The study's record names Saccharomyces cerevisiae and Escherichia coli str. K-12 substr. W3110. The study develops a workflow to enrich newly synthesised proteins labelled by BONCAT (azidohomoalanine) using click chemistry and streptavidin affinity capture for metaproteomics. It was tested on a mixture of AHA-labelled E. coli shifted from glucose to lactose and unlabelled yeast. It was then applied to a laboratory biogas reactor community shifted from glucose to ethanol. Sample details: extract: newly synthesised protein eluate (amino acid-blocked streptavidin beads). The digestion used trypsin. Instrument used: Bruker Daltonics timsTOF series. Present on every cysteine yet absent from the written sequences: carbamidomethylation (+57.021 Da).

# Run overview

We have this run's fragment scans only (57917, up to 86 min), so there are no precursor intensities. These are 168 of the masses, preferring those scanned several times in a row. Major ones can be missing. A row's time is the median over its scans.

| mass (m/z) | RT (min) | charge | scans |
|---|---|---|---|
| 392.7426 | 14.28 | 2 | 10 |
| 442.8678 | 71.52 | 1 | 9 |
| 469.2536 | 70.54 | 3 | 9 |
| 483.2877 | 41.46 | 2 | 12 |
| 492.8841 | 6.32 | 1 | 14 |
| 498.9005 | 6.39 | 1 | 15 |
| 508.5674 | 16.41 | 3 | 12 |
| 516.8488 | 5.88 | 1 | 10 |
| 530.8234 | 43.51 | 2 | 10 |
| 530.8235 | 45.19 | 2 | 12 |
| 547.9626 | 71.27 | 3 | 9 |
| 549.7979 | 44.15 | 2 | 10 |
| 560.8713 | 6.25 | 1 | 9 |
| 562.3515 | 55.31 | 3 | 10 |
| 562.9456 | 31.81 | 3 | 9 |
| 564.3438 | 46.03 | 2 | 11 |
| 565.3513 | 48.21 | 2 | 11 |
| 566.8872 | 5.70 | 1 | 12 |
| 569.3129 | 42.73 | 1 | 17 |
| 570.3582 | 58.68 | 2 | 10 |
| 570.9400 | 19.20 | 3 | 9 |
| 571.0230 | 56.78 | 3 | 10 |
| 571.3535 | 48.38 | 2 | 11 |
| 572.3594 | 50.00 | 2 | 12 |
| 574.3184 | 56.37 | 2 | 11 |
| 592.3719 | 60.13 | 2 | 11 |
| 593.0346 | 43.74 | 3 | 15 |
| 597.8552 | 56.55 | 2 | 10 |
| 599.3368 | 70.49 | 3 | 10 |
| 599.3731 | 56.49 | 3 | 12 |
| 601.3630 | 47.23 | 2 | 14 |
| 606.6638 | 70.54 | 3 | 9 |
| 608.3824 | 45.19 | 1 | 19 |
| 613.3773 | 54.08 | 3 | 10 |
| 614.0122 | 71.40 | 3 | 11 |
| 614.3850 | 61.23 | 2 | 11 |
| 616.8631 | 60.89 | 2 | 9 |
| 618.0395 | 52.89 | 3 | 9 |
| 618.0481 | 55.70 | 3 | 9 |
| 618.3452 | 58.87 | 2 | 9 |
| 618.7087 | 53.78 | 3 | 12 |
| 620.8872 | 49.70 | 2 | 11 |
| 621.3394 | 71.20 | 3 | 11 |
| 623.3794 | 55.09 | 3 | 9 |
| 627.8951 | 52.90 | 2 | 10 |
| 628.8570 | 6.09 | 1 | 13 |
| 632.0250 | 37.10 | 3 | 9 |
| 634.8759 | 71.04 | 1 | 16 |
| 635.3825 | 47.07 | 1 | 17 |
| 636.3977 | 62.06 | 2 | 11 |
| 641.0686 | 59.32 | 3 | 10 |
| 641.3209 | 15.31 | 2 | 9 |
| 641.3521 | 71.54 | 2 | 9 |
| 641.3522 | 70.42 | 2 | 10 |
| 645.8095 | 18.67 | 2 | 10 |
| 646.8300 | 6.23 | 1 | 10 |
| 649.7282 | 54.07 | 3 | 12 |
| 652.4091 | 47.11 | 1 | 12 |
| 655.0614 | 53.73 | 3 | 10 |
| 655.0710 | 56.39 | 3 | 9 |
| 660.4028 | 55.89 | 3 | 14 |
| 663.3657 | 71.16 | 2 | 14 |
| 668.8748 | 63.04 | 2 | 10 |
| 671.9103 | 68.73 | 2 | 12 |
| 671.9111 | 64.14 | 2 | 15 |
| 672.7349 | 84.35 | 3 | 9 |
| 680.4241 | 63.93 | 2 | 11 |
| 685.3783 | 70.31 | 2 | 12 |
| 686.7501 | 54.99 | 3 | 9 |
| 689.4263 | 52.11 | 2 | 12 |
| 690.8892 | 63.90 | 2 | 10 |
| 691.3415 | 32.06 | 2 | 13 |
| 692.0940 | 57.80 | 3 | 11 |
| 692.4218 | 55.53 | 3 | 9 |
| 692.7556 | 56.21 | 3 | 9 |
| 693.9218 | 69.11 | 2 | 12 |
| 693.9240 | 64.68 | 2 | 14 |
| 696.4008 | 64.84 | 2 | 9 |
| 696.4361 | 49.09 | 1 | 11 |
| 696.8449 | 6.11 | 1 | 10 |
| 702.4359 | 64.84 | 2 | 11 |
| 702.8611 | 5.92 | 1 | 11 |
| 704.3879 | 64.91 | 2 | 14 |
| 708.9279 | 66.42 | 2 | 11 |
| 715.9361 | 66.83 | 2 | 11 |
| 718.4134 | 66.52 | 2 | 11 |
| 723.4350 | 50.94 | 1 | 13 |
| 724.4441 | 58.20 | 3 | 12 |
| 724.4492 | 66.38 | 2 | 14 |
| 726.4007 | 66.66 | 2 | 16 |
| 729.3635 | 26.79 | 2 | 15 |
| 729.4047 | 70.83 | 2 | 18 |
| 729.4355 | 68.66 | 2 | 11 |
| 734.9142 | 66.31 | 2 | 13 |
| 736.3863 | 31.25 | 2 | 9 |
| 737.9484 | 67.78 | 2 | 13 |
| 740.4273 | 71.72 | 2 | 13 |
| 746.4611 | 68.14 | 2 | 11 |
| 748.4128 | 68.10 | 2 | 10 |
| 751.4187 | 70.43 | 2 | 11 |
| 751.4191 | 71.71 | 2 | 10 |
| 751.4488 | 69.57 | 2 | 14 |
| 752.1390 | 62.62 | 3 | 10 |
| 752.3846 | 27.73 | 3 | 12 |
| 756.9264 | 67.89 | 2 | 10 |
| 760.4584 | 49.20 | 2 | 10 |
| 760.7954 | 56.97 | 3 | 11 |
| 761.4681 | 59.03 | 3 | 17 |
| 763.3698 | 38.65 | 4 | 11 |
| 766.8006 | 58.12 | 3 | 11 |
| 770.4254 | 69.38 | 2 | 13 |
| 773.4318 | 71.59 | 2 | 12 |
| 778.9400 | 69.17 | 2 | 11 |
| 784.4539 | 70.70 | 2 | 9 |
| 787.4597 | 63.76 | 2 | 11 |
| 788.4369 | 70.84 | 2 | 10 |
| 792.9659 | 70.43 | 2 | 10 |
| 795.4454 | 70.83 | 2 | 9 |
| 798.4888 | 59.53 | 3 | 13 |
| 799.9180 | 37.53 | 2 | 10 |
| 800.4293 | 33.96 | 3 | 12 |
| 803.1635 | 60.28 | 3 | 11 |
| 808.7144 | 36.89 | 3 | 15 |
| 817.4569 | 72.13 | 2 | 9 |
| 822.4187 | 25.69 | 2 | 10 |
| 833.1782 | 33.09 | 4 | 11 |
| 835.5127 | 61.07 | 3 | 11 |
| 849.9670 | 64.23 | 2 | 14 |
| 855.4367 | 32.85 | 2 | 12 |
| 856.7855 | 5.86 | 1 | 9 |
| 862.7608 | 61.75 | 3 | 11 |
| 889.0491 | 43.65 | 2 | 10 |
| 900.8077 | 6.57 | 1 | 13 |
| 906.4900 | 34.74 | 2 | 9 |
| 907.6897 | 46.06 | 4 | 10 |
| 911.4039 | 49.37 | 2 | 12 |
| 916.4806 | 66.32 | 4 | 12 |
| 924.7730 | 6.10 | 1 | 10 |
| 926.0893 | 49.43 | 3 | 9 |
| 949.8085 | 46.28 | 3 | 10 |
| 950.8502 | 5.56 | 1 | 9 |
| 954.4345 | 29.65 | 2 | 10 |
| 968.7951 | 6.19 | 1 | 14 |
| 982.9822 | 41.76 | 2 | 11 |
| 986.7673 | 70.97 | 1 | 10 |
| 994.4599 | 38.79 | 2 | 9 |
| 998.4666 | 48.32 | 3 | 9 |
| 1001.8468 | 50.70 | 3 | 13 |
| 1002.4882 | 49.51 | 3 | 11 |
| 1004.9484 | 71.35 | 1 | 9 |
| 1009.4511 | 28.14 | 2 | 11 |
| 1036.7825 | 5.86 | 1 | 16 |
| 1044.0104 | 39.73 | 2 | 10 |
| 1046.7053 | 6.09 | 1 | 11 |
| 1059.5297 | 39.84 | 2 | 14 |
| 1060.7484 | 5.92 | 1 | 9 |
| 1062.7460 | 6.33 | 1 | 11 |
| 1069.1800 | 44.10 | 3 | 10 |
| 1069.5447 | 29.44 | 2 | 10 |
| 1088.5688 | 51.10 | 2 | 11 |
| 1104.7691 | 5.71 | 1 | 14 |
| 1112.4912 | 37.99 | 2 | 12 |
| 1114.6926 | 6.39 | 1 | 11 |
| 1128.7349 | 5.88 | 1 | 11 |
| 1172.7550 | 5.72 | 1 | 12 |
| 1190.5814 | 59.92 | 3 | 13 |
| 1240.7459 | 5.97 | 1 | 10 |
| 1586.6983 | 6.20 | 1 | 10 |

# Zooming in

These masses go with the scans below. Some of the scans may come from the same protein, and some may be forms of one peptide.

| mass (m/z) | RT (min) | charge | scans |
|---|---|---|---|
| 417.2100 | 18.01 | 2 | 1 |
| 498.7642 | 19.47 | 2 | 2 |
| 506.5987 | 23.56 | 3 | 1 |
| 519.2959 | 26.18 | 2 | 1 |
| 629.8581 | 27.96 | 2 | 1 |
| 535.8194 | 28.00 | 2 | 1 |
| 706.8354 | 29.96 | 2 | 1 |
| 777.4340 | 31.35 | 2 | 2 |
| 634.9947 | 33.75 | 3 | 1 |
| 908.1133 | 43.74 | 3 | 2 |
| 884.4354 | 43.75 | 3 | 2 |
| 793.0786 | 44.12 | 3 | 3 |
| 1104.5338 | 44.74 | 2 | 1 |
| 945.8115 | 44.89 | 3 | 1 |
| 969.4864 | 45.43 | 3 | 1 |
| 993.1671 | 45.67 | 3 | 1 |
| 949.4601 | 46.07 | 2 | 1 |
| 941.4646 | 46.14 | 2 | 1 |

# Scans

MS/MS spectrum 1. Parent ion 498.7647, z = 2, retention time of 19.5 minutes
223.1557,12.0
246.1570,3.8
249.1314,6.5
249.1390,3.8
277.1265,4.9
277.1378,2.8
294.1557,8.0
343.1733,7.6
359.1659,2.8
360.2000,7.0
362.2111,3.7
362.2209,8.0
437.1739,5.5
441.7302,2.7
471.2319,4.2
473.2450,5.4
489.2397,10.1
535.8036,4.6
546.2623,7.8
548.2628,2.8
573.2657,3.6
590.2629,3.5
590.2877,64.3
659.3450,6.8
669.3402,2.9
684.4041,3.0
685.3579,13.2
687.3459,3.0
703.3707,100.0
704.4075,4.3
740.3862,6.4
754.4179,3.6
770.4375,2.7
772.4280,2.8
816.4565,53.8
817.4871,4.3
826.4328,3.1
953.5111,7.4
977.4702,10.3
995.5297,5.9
Top hit: VHTLGENAR
Est. probability: 0.85
Protein: Pyrimidine/purine nucleotide 5'-monophosphate nucleosidase (ppnN, P0ADS0)
Fragment ions: y2 246.1570, y3 360.2000, y4 489.2397, y5 546.2623, y6 659.3450, y3-NH3 343.1733, y4-H2O 471.2319

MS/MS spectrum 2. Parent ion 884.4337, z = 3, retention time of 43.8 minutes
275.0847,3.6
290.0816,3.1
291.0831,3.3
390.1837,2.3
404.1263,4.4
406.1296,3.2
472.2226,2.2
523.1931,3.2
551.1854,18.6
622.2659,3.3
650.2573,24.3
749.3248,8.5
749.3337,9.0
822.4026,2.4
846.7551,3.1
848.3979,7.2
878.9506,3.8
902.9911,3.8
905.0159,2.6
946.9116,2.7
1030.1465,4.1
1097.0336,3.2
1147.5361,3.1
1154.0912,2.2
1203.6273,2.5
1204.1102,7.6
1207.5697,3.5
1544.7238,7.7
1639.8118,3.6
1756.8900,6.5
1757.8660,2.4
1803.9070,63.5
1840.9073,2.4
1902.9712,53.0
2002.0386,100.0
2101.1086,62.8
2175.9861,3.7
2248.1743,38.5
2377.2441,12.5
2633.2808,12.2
Top hit: GGCEFVVVPEVEFSREDLVNEIK
Est. probability: 0.90
Protein: ATP-dependent 6-phosphofructokinase isozyme 1 (pfkA, P0A797)
Fragment ions: y15 1803.9070, y16 1902.9712, y17 2002.0386, y18 2101.1086, y19 2248.1743, b4 404.1263, b5 551.1854, b6 650.2573, b7 749.3248, b8 848.3979, a5 523.1931, a6 622.2659, int. CE 290.0816

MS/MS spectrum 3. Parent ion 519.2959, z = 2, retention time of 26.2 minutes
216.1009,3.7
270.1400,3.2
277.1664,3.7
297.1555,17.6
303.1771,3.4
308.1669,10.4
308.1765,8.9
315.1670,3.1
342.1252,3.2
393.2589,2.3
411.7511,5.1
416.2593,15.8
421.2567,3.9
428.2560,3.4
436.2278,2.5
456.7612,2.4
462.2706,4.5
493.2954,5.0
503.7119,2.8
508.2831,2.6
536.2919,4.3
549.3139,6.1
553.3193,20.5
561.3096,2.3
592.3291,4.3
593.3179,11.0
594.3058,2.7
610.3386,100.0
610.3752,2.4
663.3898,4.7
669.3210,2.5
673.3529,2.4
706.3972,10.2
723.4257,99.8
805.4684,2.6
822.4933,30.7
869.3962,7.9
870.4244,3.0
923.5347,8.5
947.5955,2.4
Top hit: (+43.01)-ATVLGHIQR
Est. probability: 0.85
Protein: ATP-dependent 6-phosphofructokinase isozyme 1 (pfkA, P0A797)
Fragment ions: y2 303.1771, y3 416.2593, y4 553.3193, y4(2+) 277.1664, y5 610.3386, y6 723.4257, y7 822.4933, y7(2+) 411.7511, y8 923.5347, y8(2+) 462.2706, b2 216.1009, b3 315.1670, b4 428.2560, y4-NH3 536.2919, y5-NH3 593.3179, y6-NH3 706.3972, y7-NH3 805.4684, b3-H2O 297.1555, int. LGHI 421.2567, int. GHIQ 436.2278

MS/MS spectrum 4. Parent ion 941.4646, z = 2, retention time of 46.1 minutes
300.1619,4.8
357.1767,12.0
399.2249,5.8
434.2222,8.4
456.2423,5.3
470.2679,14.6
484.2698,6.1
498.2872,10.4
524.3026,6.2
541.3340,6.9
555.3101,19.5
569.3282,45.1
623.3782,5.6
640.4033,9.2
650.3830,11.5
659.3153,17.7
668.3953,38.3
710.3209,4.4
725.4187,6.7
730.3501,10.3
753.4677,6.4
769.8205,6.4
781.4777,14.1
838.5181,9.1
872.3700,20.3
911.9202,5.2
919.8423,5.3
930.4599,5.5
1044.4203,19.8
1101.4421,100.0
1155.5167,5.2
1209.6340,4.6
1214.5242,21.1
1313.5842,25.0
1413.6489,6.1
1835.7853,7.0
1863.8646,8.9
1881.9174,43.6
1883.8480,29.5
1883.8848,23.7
Top hit: GIDALVVIGGDGSYMGAMR
Est. probability: 0.90
Protein: ATP-dependent 6-phosphofructokinase isozyme 1 (pfkA, P0A797)
Fragment ions: y4 434.2222, y8 872.3700, y10 1044.4203, y11 1101.4421, y12 1214.5242, y13 1313.5842, b4 357.1767, b6 569.3282, b7 668.3953, b8 781.4777, b7-H2O 650.3830, a6 541.3340, a7 640.4033, parent 1881.9174, int. DALV 399.2249

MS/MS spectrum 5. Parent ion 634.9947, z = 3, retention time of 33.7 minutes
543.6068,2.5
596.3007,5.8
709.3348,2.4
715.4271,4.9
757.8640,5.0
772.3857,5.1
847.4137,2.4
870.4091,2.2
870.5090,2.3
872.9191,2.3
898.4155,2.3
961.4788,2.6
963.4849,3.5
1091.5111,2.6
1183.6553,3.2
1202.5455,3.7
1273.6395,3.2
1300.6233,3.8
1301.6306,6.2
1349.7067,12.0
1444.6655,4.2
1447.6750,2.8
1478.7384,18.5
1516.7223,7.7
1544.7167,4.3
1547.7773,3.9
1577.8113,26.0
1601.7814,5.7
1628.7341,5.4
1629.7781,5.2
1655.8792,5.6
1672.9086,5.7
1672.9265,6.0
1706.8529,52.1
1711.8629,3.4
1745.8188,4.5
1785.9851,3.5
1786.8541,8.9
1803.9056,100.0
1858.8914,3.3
Top hit: VPEVEFSREDLVNEIK
Est. probability: 0.99
Protein: ATP-dependent 6-phosphofructokinase isozyme 1 (pfkA, P0A797)
Fragment ions: y6 715.4271, y11 1349.7067, y12 1478.7384, y13 1577.8113, y14 1706.8529, y15 1803.9056, b11 1301.6306, a11 1273.6395

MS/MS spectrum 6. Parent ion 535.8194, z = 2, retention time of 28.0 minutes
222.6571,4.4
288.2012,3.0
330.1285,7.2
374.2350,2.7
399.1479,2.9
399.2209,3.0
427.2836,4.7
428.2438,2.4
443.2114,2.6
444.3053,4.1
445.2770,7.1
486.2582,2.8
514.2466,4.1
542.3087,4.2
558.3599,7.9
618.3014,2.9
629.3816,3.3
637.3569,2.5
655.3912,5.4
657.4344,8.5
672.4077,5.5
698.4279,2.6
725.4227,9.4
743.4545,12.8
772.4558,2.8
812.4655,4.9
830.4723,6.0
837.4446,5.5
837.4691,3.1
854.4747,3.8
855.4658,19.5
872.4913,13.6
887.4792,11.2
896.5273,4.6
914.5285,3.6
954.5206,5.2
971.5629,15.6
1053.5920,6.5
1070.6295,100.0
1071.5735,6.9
Top hit: VVEAIDRLR
Est. probability: 0.99
Protein: ATP-dependent 6-phosphofructokinase isozyme 1 (pfkA, P0A797)
Fragment ions: y2 288.2012, y3 444.3053, y5 672.4077, y6 743.4545, y7 872.4913, y8 971.5629, b4 399.2209, b8 896.5273, y3-NH3 427.2836, y4-NH3 542.3087, y5-NH3 655.3912, y7-H2O 854.4747, y7-NH3 855.4658, y7-NH3(2+) 428.2438, y8-NH3 954.5206, parent 1070.6295

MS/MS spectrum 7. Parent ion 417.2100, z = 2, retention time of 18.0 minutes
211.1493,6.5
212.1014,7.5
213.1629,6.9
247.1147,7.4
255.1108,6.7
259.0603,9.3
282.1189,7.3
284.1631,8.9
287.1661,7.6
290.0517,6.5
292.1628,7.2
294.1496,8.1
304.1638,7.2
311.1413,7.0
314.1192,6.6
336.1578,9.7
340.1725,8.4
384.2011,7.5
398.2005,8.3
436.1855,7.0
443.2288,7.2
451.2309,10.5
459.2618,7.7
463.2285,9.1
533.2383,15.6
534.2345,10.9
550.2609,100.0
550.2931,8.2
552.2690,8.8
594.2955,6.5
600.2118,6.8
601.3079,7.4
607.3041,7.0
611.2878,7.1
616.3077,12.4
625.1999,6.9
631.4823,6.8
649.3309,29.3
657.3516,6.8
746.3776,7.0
Top hit: SPVPYDR
Est. probability: 0.85
Protein: ATP-dependent 6-phosphofructokinase isozyme 1 (pfkA, P0A797)
Fragment ions: y4 550.2609, y5 649.3309, y6 746.3776, b3 284.1631, y3-NH3 436.1855, y4-NH3 533.2383

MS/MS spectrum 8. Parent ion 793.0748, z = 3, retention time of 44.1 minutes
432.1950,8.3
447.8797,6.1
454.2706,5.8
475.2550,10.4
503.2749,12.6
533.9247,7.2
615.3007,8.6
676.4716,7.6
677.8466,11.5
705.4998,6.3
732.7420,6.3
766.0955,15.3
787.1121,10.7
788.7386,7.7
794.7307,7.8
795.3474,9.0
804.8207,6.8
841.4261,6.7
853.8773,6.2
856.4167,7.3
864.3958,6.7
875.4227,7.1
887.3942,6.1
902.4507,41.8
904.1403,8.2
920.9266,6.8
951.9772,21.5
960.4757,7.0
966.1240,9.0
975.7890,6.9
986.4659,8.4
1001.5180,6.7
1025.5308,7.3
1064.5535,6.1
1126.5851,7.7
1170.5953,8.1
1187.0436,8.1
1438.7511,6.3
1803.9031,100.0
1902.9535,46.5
Against scan 2, this peptide measures about 274.08 Da lighter. Recurring here: scan 2's y15 and y16. Moved by the same mass: scan 2's b7 to 475.2550 (b4 here).
Top hit: EFVVVPEVEFSREDLVNEIK
Est. probability: 0.60
Protein: ATP-dependent 6-phosphofructokinase isozyme 1 (pfkA, P0A797), if the peptide is right
Fragment ions: y4 503.2749, y15 1803.9031, y15(2+) 902.4507, y16 1902.9535, y16(2+) 951.9772, y17(2+) 1001.5180, b4 475.2550, b17-NH3(2+) 986.4659

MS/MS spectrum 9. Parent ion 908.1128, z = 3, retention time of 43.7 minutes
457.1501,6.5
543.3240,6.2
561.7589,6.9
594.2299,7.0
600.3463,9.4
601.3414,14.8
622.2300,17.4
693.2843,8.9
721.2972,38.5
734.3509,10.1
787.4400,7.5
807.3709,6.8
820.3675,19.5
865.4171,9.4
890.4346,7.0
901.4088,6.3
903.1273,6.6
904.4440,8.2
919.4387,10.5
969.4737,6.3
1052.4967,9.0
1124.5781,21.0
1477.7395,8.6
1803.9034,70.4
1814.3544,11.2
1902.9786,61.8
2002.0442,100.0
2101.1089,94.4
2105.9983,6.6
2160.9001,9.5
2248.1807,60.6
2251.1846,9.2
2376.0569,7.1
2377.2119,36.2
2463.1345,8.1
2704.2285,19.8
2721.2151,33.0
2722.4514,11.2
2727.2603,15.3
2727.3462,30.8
Relative to scan 2, the neutral mass is about 71.04 Da heavier. Shared peaks include scan 2's y15, y16, y17, y18 and y19. Shifted by that mass: that scan's b5 to 622.2300 (b6 here), b6 to 721.2972 (b7 here), b7 to 820.3675 (b8 here), b8 to 919.4387 (b9 here).
Top hit: AGGCEFVVVPEVEFSREDLVNEIK
Est. probability: 0.90
Protein: ATP-dependent 6-phosphofructokinase isozyme 1 (pfkA, P0A797)
Fragment ions: y15 1803.9034, y16 1902.9786, y17 2002.0442, y18 2101.1089, y19 2248.1807, y19(2+) 1124.5781, y20 2377.2119, b6 622.2300, b7 721.2972, b8 820.3675, b9 919.4387, b22 2463.1345, b5-H2O 457.1501, b9-H2O 901.4088, b19-NH3(2+) 1052.4967, a6 594.2299

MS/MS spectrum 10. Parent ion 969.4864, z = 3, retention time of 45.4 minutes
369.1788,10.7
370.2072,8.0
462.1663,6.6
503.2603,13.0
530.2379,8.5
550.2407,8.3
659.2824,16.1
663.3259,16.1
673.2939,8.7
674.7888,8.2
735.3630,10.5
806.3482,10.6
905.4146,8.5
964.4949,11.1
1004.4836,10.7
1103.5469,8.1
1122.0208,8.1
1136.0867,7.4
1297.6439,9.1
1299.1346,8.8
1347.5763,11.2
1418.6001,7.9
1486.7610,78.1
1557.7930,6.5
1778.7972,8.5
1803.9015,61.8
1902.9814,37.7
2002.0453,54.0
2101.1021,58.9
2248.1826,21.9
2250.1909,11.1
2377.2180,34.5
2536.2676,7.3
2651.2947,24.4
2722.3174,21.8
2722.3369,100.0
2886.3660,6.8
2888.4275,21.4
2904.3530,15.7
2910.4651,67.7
Compared with scan 9, this peptide measures about 184.12 Da heavier. Recurring here: scan 9's y15, y16, y17, y18, y19 and y20. Shifted by that mass: that scan's b6 to 806.3482 (b8 here), b7 to 905.4146 (b9 here), b8 to 1004.4836 (b10 here), b9 to 1103.5469 (b11 here).
Top hit: AIAGGCEFVVVPEVEFSREDLVNEIK
Est. probability: 0.90
Protein: ATP-dependent 6-phosphofructokinase isozyme 1 (pfkA, P0A797)
Fragment ions: y15 1803.9015, y16 1902.9814, y17 2002.0453, y18 2101.1021, y19 2248.1826, y20 2377.2180, y22(2+) 1297.6439, y23 2651.2947, y24 2722.3369, b5 370.2072, b6 530.2379, b7 659.2824, b8 806.3482, b9 905.4146, b10 1004.4836, b11 1103.5469

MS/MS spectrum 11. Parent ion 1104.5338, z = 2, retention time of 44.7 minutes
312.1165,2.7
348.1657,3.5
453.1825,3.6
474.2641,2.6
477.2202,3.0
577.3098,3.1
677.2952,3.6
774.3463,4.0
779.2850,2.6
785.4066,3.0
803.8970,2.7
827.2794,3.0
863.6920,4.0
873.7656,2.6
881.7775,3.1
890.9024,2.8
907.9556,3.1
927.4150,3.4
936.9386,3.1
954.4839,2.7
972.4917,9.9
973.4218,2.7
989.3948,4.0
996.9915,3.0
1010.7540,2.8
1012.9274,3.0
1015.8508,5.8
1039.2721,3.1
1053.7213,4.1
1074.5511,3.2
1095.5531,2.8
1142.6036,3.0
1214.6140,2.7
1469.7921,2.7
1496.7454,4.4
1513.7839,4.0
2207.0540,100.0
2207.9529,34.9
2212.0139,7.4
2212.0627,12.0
Top hit: LTEM(+15.99)GFPCIGLPGTIDNDIK at M+1
Est. probability: 0.55
Protein: ATP-dependent 6-phosphofructokinase isozyme 1 (pfkA, P0A797), if the peptide is right
Fragment ions: y9 972.4917, y11 1142.6036, y18(2+) 996.9915, y9-H2O 954.4839, b6-H2O 677.2952, b7-H2O 774.3463

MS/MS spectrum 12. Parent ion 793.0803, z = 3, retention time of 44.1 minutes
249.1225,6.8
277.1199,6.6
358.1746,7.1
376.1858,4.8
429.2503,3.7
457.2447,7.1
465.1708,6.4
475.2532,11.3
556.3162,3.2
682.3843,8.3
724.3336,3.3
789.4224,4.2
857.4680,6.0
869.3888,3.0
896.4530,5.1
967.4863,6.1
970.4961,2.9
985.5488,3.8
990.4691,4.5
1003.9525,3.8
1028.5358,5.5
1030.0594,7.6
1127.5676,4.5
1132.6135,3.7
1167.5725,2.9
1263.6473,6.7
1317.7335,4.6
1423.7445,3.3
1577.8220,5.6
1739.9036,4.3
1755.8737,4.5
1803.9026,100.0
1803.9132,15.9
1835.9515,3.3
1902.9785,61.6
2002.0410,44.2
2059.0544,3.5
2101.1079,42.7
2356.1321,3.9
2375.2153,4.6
Relative to scan 2, this peptide measures about 274.06 Da lighter. Shared peaks include that scan's y15, y16, y17 and y18. Shifted by that mass: scan 2's b5 to 277.1199 (b2 here), b7 to 475.2532 (b4 here).
Top hit: EFVVVPEVEFSREDLVNEIK
Est. probability: 0.90
Protein: ATP-dependent 6-phosphofructokinase isozyme 1 (pfkA, P0A797)
Fragment ions: y13 1577.8220, y13(2+) 789.4224, y15 1803.9132, y16 1902.9785, y17 2002.0410, y18 2101.1079, b2 277.1199, b3 376.1858, b4 475.2532, b9 1028.5358, b3-H2O 358.1746, b4-H2O 457.2447, b5-H2O 556.3162, a2 249.1225

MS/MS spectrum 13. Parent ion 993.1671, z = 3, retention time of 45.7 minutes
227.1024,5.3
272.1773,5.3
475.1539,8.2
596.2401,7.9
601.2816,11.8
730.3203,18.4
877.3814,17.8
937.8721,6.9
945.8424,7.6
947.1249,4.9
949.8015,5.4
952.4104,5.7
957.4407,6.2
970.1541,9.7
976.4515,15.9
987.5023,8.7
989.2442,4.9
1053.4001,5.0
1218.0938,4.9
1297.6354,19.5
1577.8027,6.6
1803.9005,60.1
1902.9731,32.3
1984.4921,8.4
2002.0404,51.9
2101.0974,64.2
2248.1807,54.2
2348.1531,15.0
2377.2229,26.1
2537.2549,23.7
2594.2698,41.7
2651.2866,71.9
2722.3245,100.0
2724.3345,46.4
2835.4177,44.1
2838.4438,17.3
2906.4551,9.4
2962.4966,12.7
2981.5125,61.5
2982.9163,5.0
Against scan 10, the neutral mass is about 71.04 Da heavier. Recurring here: that scan's y16, y17, y18, y19, y20, y22(2+), y23 and y24. Moved by the same mass: that scan's b6 to 601.2816 (b7 here), b7 to 730.3203 (b8 here), b8 to 877.3814 (b9 here), b9 to 976.4515 (b10 here).
Top hit: AAIAGGCEFVVVPEVEFSREDLVNEIK
Est. probability: 0.99
Protein: ATP-dependent 6-phosphofructokinase isozyme 1 (pfkA, P0A797)
Fragment ions: y13 1577.8027, y15 1803.9005, y16 1902.9731, y17 2002.0404, y18 2101.0974, y19 2248.1807, y20 2377.2229, y21 2537.2549, y22 2594.2698, y22(2+) 1297.6354, y23 2651.2866, y24 2722.3245, y25 2835.4177, y26 2906.4551, b7 601.2816, b8 730.3203, b9 877.3814, b10 976.4515, parent-NH3(3+) 987.5023, int. PE 227.1024

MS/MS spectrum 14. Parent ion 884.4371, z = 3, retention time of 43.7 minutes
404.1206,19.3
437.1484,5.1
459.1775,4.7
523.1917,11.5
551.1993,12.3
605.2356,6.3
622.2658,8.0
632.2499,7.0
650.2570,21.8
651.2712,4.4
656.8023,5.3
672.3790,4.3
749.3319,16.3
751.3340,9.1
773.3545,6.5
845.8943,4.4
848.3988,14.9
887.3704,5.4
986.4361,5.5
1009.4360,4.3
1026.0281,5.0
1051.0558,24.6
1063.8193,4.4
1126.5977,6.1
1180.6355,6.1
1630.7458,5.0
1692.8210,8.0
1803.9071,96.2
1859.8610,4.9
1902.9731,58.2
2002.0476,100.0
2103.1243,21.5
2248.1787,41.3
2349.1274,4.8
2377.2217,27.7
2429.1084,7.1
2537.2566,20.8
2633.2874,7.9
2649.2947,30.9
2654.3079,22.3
The same precursor as scan 2 and at about the same time. Shared peaks include scan 2's b4, b6, b7, b8, y15, y16, y17 and y19.
Top hit: GGCEFVVVPEVEFSREDLVNEIK
Est. probability: 0.90
Protein: ATP-dependent 6-phosphofructokinase isozyme 1 (pfkA, P0A797)
Fragment ions: y15 1803.9071, y16 1902.9731, y17 2002.0476, y18(2+) 1051.0558, y19 2248.1787, y20 2377.2217, y21 2537.2566, b4 404.1206, b6 650.2570, b7 749.3319, b8 848.3988, b15 1692.8210, b6-H2O 632.2499, a6 622.2658, int. CEF 437.1484

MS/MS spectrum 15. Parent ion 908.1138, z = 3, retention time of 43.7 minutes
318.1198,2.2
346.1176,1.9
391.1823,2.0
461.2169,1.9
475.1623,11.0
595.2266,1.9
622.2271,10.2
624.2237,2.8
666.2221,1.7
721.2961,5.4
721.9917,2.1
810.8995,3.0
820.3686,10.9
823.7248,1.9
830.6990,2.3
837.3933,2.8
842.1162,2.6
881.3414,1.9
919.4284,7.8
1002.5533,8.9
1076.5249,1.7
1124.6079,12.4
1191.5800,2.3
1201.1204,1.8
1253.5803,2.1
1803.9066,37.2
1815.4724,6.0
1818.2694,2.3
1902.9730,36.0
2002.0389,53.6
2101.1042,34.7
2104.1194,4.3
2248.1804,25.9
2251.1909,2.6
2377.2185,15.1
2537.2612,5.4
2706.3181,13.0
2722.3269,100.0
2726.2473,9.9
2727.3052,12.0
The same precursor as scan 9 and at about the same time. Recurring here: scan 9's b8, b9, y15, y16, y17, y18, y19 and y20.
Top hit: AGGCEFVVVPEVEFSREDLVNEIK
Est. probability: 0.90
Protein: ATP-dependent 6-phosphofructokinase isozyme 1 (pfkA, P0A797)
Fragment ions: y15 1803.9066, y16 1902.9730, y17 2002.0389, y18 2101.1042, y19 2248.1804, y19(2+) 1124.6079, y20 2377.2185, y21 2537.2612, b4 346.1176, b5 475.1623, b6 622.2271, b7 721.2961, b8 820.3686, b9 919.4284, a4 318.1198, parent 2722.3269

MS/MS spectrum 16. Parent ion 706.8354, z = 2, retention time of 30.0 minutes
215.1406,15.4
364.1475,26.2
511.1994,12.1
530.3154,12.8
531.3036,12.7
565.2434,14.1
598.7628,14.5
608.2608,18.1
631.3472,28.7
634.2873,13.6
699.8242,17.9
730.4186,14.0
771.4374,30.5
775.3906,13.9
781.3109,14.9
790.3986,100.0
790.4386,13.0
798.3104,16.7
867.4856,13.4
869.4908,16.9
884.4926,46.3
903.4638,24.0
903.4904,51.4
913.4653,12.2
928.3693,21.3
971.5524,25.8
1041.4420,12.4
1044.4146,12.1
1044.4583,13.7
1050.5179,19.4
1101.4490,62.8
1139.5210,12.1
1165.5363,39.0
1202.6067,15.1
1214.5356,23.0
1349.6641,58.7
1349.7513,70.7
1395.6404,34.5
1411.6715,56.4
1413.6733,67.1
Compared with scan 4, the neutral mass is about 469.26 Da lighter. Recurring here: scan 4's y10, y11 and y12.
Top hit: VVIGGDGSYMGAMR
Est. probability: 0.60
Protein: ATP-dependent 6-phosphofructokinase isozyme 1 (pfkA, P0A797), if the peptide is right
Fragment ions: y10 1044.4146, y11 1101.4490, y12 1214.5356, y12-H2O(2+) 598.7628

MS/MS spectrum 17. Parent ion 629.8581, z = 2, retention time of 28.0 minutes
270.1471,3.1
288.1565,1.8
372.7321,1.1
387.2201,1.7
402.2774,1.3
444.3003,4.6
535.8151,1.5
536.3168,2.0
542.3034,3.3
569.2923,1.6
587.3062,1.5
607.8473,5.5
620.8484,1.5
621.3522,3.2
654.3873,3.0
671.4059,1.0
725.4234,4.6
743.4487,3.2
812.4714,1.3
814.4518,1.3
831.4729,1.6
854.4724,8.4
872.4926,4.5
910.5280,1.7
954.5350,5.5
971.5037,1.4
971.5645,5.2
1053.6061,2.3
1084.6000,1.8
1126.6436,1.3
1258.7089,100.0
Relative to scan 6, this peptide measures about 188.08 Da heavier. Recurring here: that scan's y3, y6, y7 and y8. Moved by the same mass: scan 6's b4 to 587.3062 (b6 here), b8 to 1084.6000 (b10 here).
Top hit: STVVEAIDRLR
Est. probability: 0.99
Protein: ATP-dependent 6-phosphofructokinase isozyme 1 (pfkA, P0A797)
Fragment ions: y3 444.3003, y6 743.4487, y7 872.4926, y8 971.5645, y9(2+) 535.8151, b3 288.1565, b4 387.2201, b6 587.3062, b9 971.5037, b10 1084.6000, y4-NH3 542.3034, y7-H2O 854.4724, y8-NH3 954.5350, y9-NH3 1053.6061, b3-H2O 270.1471, b6-H2O 569.2923, parent-H2O(2+) 620.8484, parent-NH3(2+) 621.3522, parent 1258.7089, y9(2+) iso1 536.3168

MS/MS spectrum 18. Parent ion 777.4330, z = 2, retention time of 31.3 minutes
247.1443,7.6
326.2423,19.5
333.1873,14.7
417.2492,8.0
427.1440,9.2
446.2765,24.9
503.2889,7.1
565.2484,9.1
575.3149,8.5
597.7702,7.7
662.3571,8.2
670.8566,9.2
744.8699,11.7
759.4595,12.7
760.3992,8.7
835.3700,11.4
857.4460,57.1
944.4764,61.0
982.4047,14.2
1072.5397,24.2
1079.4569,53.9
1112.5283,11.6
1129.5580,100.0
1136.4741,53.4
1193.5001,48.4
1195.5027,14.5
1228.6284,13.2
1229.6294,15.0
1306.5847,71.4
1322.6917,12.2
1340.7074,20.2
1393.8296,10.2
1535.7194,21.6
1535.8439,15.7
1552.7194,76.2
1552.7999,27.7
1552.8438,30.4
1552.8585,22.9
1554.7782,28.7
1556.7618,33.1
Top hit: VLLVGQSPNAELSAR
Est. probability: 0.99
Protein: Outer membrane lipoprotein DolP (dolP, P64598)
Fragment ions: y3 333.1873, y4 446.2765, y5 575.3149, y7 760.3992, y8 857.4460, y9 944.4764, y10 1072.5397, y11 1129.5580, y12 1228.6284, b3 326.2423, y11-NH3 1112.5283, y13-H2O(2+) 662.3571, y12 iso1 1229.6294
Probable second peptide in the scan: FVIGGPM(+15.99)GDCGLTGR (2+, m/z 776.86): b2 247.1443, b4 417.2492, y8 835.3700, y9 982.4047, y10 1079.4569, y11 1136.4741, y12 1193.5001, y13 1306.5847

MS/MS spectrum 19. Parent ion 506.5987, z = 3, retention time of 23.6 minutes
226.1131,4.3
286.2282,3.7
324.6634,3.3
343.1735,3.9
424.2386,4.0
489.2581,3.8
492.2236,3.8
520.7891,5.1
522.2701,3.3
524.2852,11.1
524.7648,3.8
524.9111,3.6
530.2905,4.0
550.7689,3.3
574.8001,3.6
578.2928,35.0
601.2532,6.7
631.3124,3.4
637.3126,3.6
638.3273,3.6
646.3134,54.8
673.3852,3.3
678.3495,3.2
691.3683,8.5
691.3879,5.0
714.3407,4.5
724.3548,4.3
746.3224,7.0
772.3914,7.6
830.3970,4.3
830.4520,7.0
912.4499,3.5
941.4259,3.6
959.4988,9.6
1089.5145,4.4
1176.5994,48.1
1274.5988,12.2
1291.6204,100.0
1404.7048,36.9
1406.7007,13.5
Top hit: LLDEAERLGSTSAR
Est. probability: 0.99
Protein: Maltose operon periplasmic protein (malM, P03841)
Fragment ions: y6 578.2928, y7 691.3683, y8(2+) 424.2386, y10(2+) 524.2852, y11 1176.5994, y12 1291.6204, y12(2+) 646.3134, y13 1404.7048, y8-NH3 830.4520, y9-NH3 959.4988, y12-NH3 1274.5988, y12-H2O(2+) 637.3126

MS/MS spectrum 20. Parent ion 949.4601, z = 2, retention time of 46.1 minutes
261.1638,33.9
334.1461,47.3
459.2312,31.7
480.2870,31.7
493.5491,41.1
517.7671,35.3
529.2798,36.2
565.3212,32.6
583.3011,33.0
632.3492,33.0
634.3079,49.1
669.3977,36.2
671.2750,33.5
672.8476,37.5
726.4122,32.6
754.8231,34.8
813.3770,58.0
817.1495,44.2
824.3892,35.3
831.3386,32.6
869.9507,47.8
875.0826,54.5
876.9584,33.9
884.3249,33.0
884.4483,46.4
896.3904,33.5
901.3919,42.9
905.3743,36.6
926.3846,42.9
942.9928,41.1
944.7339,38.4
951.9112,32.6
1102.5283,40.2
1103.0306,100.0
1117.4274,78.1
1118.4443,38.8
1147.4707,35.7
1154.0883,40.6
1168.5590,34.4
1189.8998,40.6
Top hit: GIDALVVIGGDGSYM(+15.99)GAMR
Est. probability: 0.45
Lower-ranked matches: GIDALVVIGGDGSYMGAM(+15.99)R (prob. 0.15)
Protein: ATP-dependent 6-phosphofructokinase isozyme 1 (pfkA, P0A797), if the peptide is right
Fragment ions for the first candidate: y7 831.3386, y11 1117.4274

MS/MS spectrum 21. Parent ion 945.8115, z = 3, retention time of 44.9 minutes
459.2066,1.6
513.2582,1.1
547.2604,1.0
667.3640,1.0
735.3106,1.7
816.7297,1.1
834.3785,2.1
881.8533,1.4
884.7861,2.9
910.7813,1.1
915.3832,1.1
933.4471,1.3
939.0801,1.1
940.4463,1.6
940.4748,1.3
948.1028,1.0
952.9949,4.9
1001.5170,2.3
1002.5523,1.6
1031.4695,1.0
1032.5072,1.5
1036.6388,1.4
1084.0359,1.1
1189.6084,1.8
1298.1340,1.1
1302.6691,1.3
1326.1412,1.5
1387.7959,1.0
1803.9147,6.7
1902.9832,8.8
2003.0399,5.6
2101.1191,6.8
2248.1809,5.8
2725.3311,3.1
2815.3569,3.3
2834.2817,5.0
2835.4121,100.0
Compared with scan 10, the neutral mass is about 71.02 Da lighter. Shared peaks include that scan's y15, y16, y18 and y19. Shifted by that mass: that scan's b6 to 459.2066 (b5 here), b8 to 735.3106 (b7 here), b9 to 834.3785 (b8 here), b10 to 933.4471 (b9 here), b11 to 1032.5072 (b10 here).
Top hit: IAGGCEFVVVPEVEFSREDLVNEIK
Est. probability: 0.90
Protein: ATP-dependent 6-phosphofructokinase isozyme 1 (pfkA, P0A797)
Fragment ions: y15 1803.9147, y16 1902.9832, y17(2+) 1001.5170, y18 2101.1191, y19 2248.1809, y23(2+) 1326.1412, b5 459.2066, b7 735.3106, b8 834.3785, b9 933.4471, b10 1032.5072, parent 2835.4121

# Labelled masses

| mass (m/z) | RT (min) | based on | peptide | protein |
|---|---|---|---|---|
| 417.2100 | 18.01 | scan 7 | SPVPYDR | pfkA |
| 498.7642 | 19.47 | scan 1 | VHTLGENAR | ppnN |
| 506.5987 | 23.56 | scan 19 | LLDEAERLGSTSAR | malM |
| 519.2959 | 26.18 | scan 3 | (+43.01)-ATVLGHIQR | pfkA |
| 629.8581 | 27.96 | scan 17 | STVVEAIDRLR | pfkA |
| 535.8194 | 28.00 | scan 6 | VVEAIDRLR | pfkA |
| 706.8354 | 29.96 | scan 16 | VVIGGDGSYMGAMR (uncertain) | pfkA, if the peptide is right |
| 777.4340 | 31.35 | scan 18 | VLLVGQSPNAELSAR | dolP |
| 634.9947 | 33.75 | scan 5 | VPEVEFSREDLVNEIK | pfkA |
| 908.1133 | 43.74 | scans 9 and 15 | AGGCEFVVVPEVEFSREDLVNEIK | pfkA |
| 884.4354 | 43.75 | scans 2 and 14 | GGCEFVVVPEVEFSREDLVNEIK | pfkA |
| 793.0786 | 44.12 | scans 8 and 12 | EFVVVPEVEFSREDLVNEIK | pfkA |
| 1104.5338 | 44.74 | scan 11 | LTEM(+15.99)GFPCIGLPGTIDNDIK at M+1 (uncertain) | pfkA, if the peptide is right |
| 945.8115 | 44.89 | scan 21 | IAGGCEFVVVPEVEFSREDLVNEIK | pfkA |
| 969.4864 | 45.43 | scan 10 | AIAGGCEFVVVPEVEFSREDLVNEIK | pfkA |
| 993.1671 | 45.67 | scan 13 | AAIAGGCEFVVVPEVEFSREDLVNEIK | pfkA |
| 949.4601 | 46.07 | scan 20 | GIDALVVIGGDGSYM(+15.99)GAMR (only a guess) | pfkA, if the peptide is right |
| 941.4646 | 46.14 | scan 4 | GIDALVVIGGDGSYMGAMR | pfkA |

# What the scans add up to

- Scans 2, 3, 4, 5, 6, 7, 9, 10, 12, 13, 14, 15, 17 and 21: 12 peptides of ATP-dependent 6-phosphofructokinase isozyme 1 (pfkA, P0A797). These scans cover residues 94-112, 145-155, 181-207, 245-253 and 256-262 of its 320 residues. Scans 8, 11, 16 and 20 may belong here too.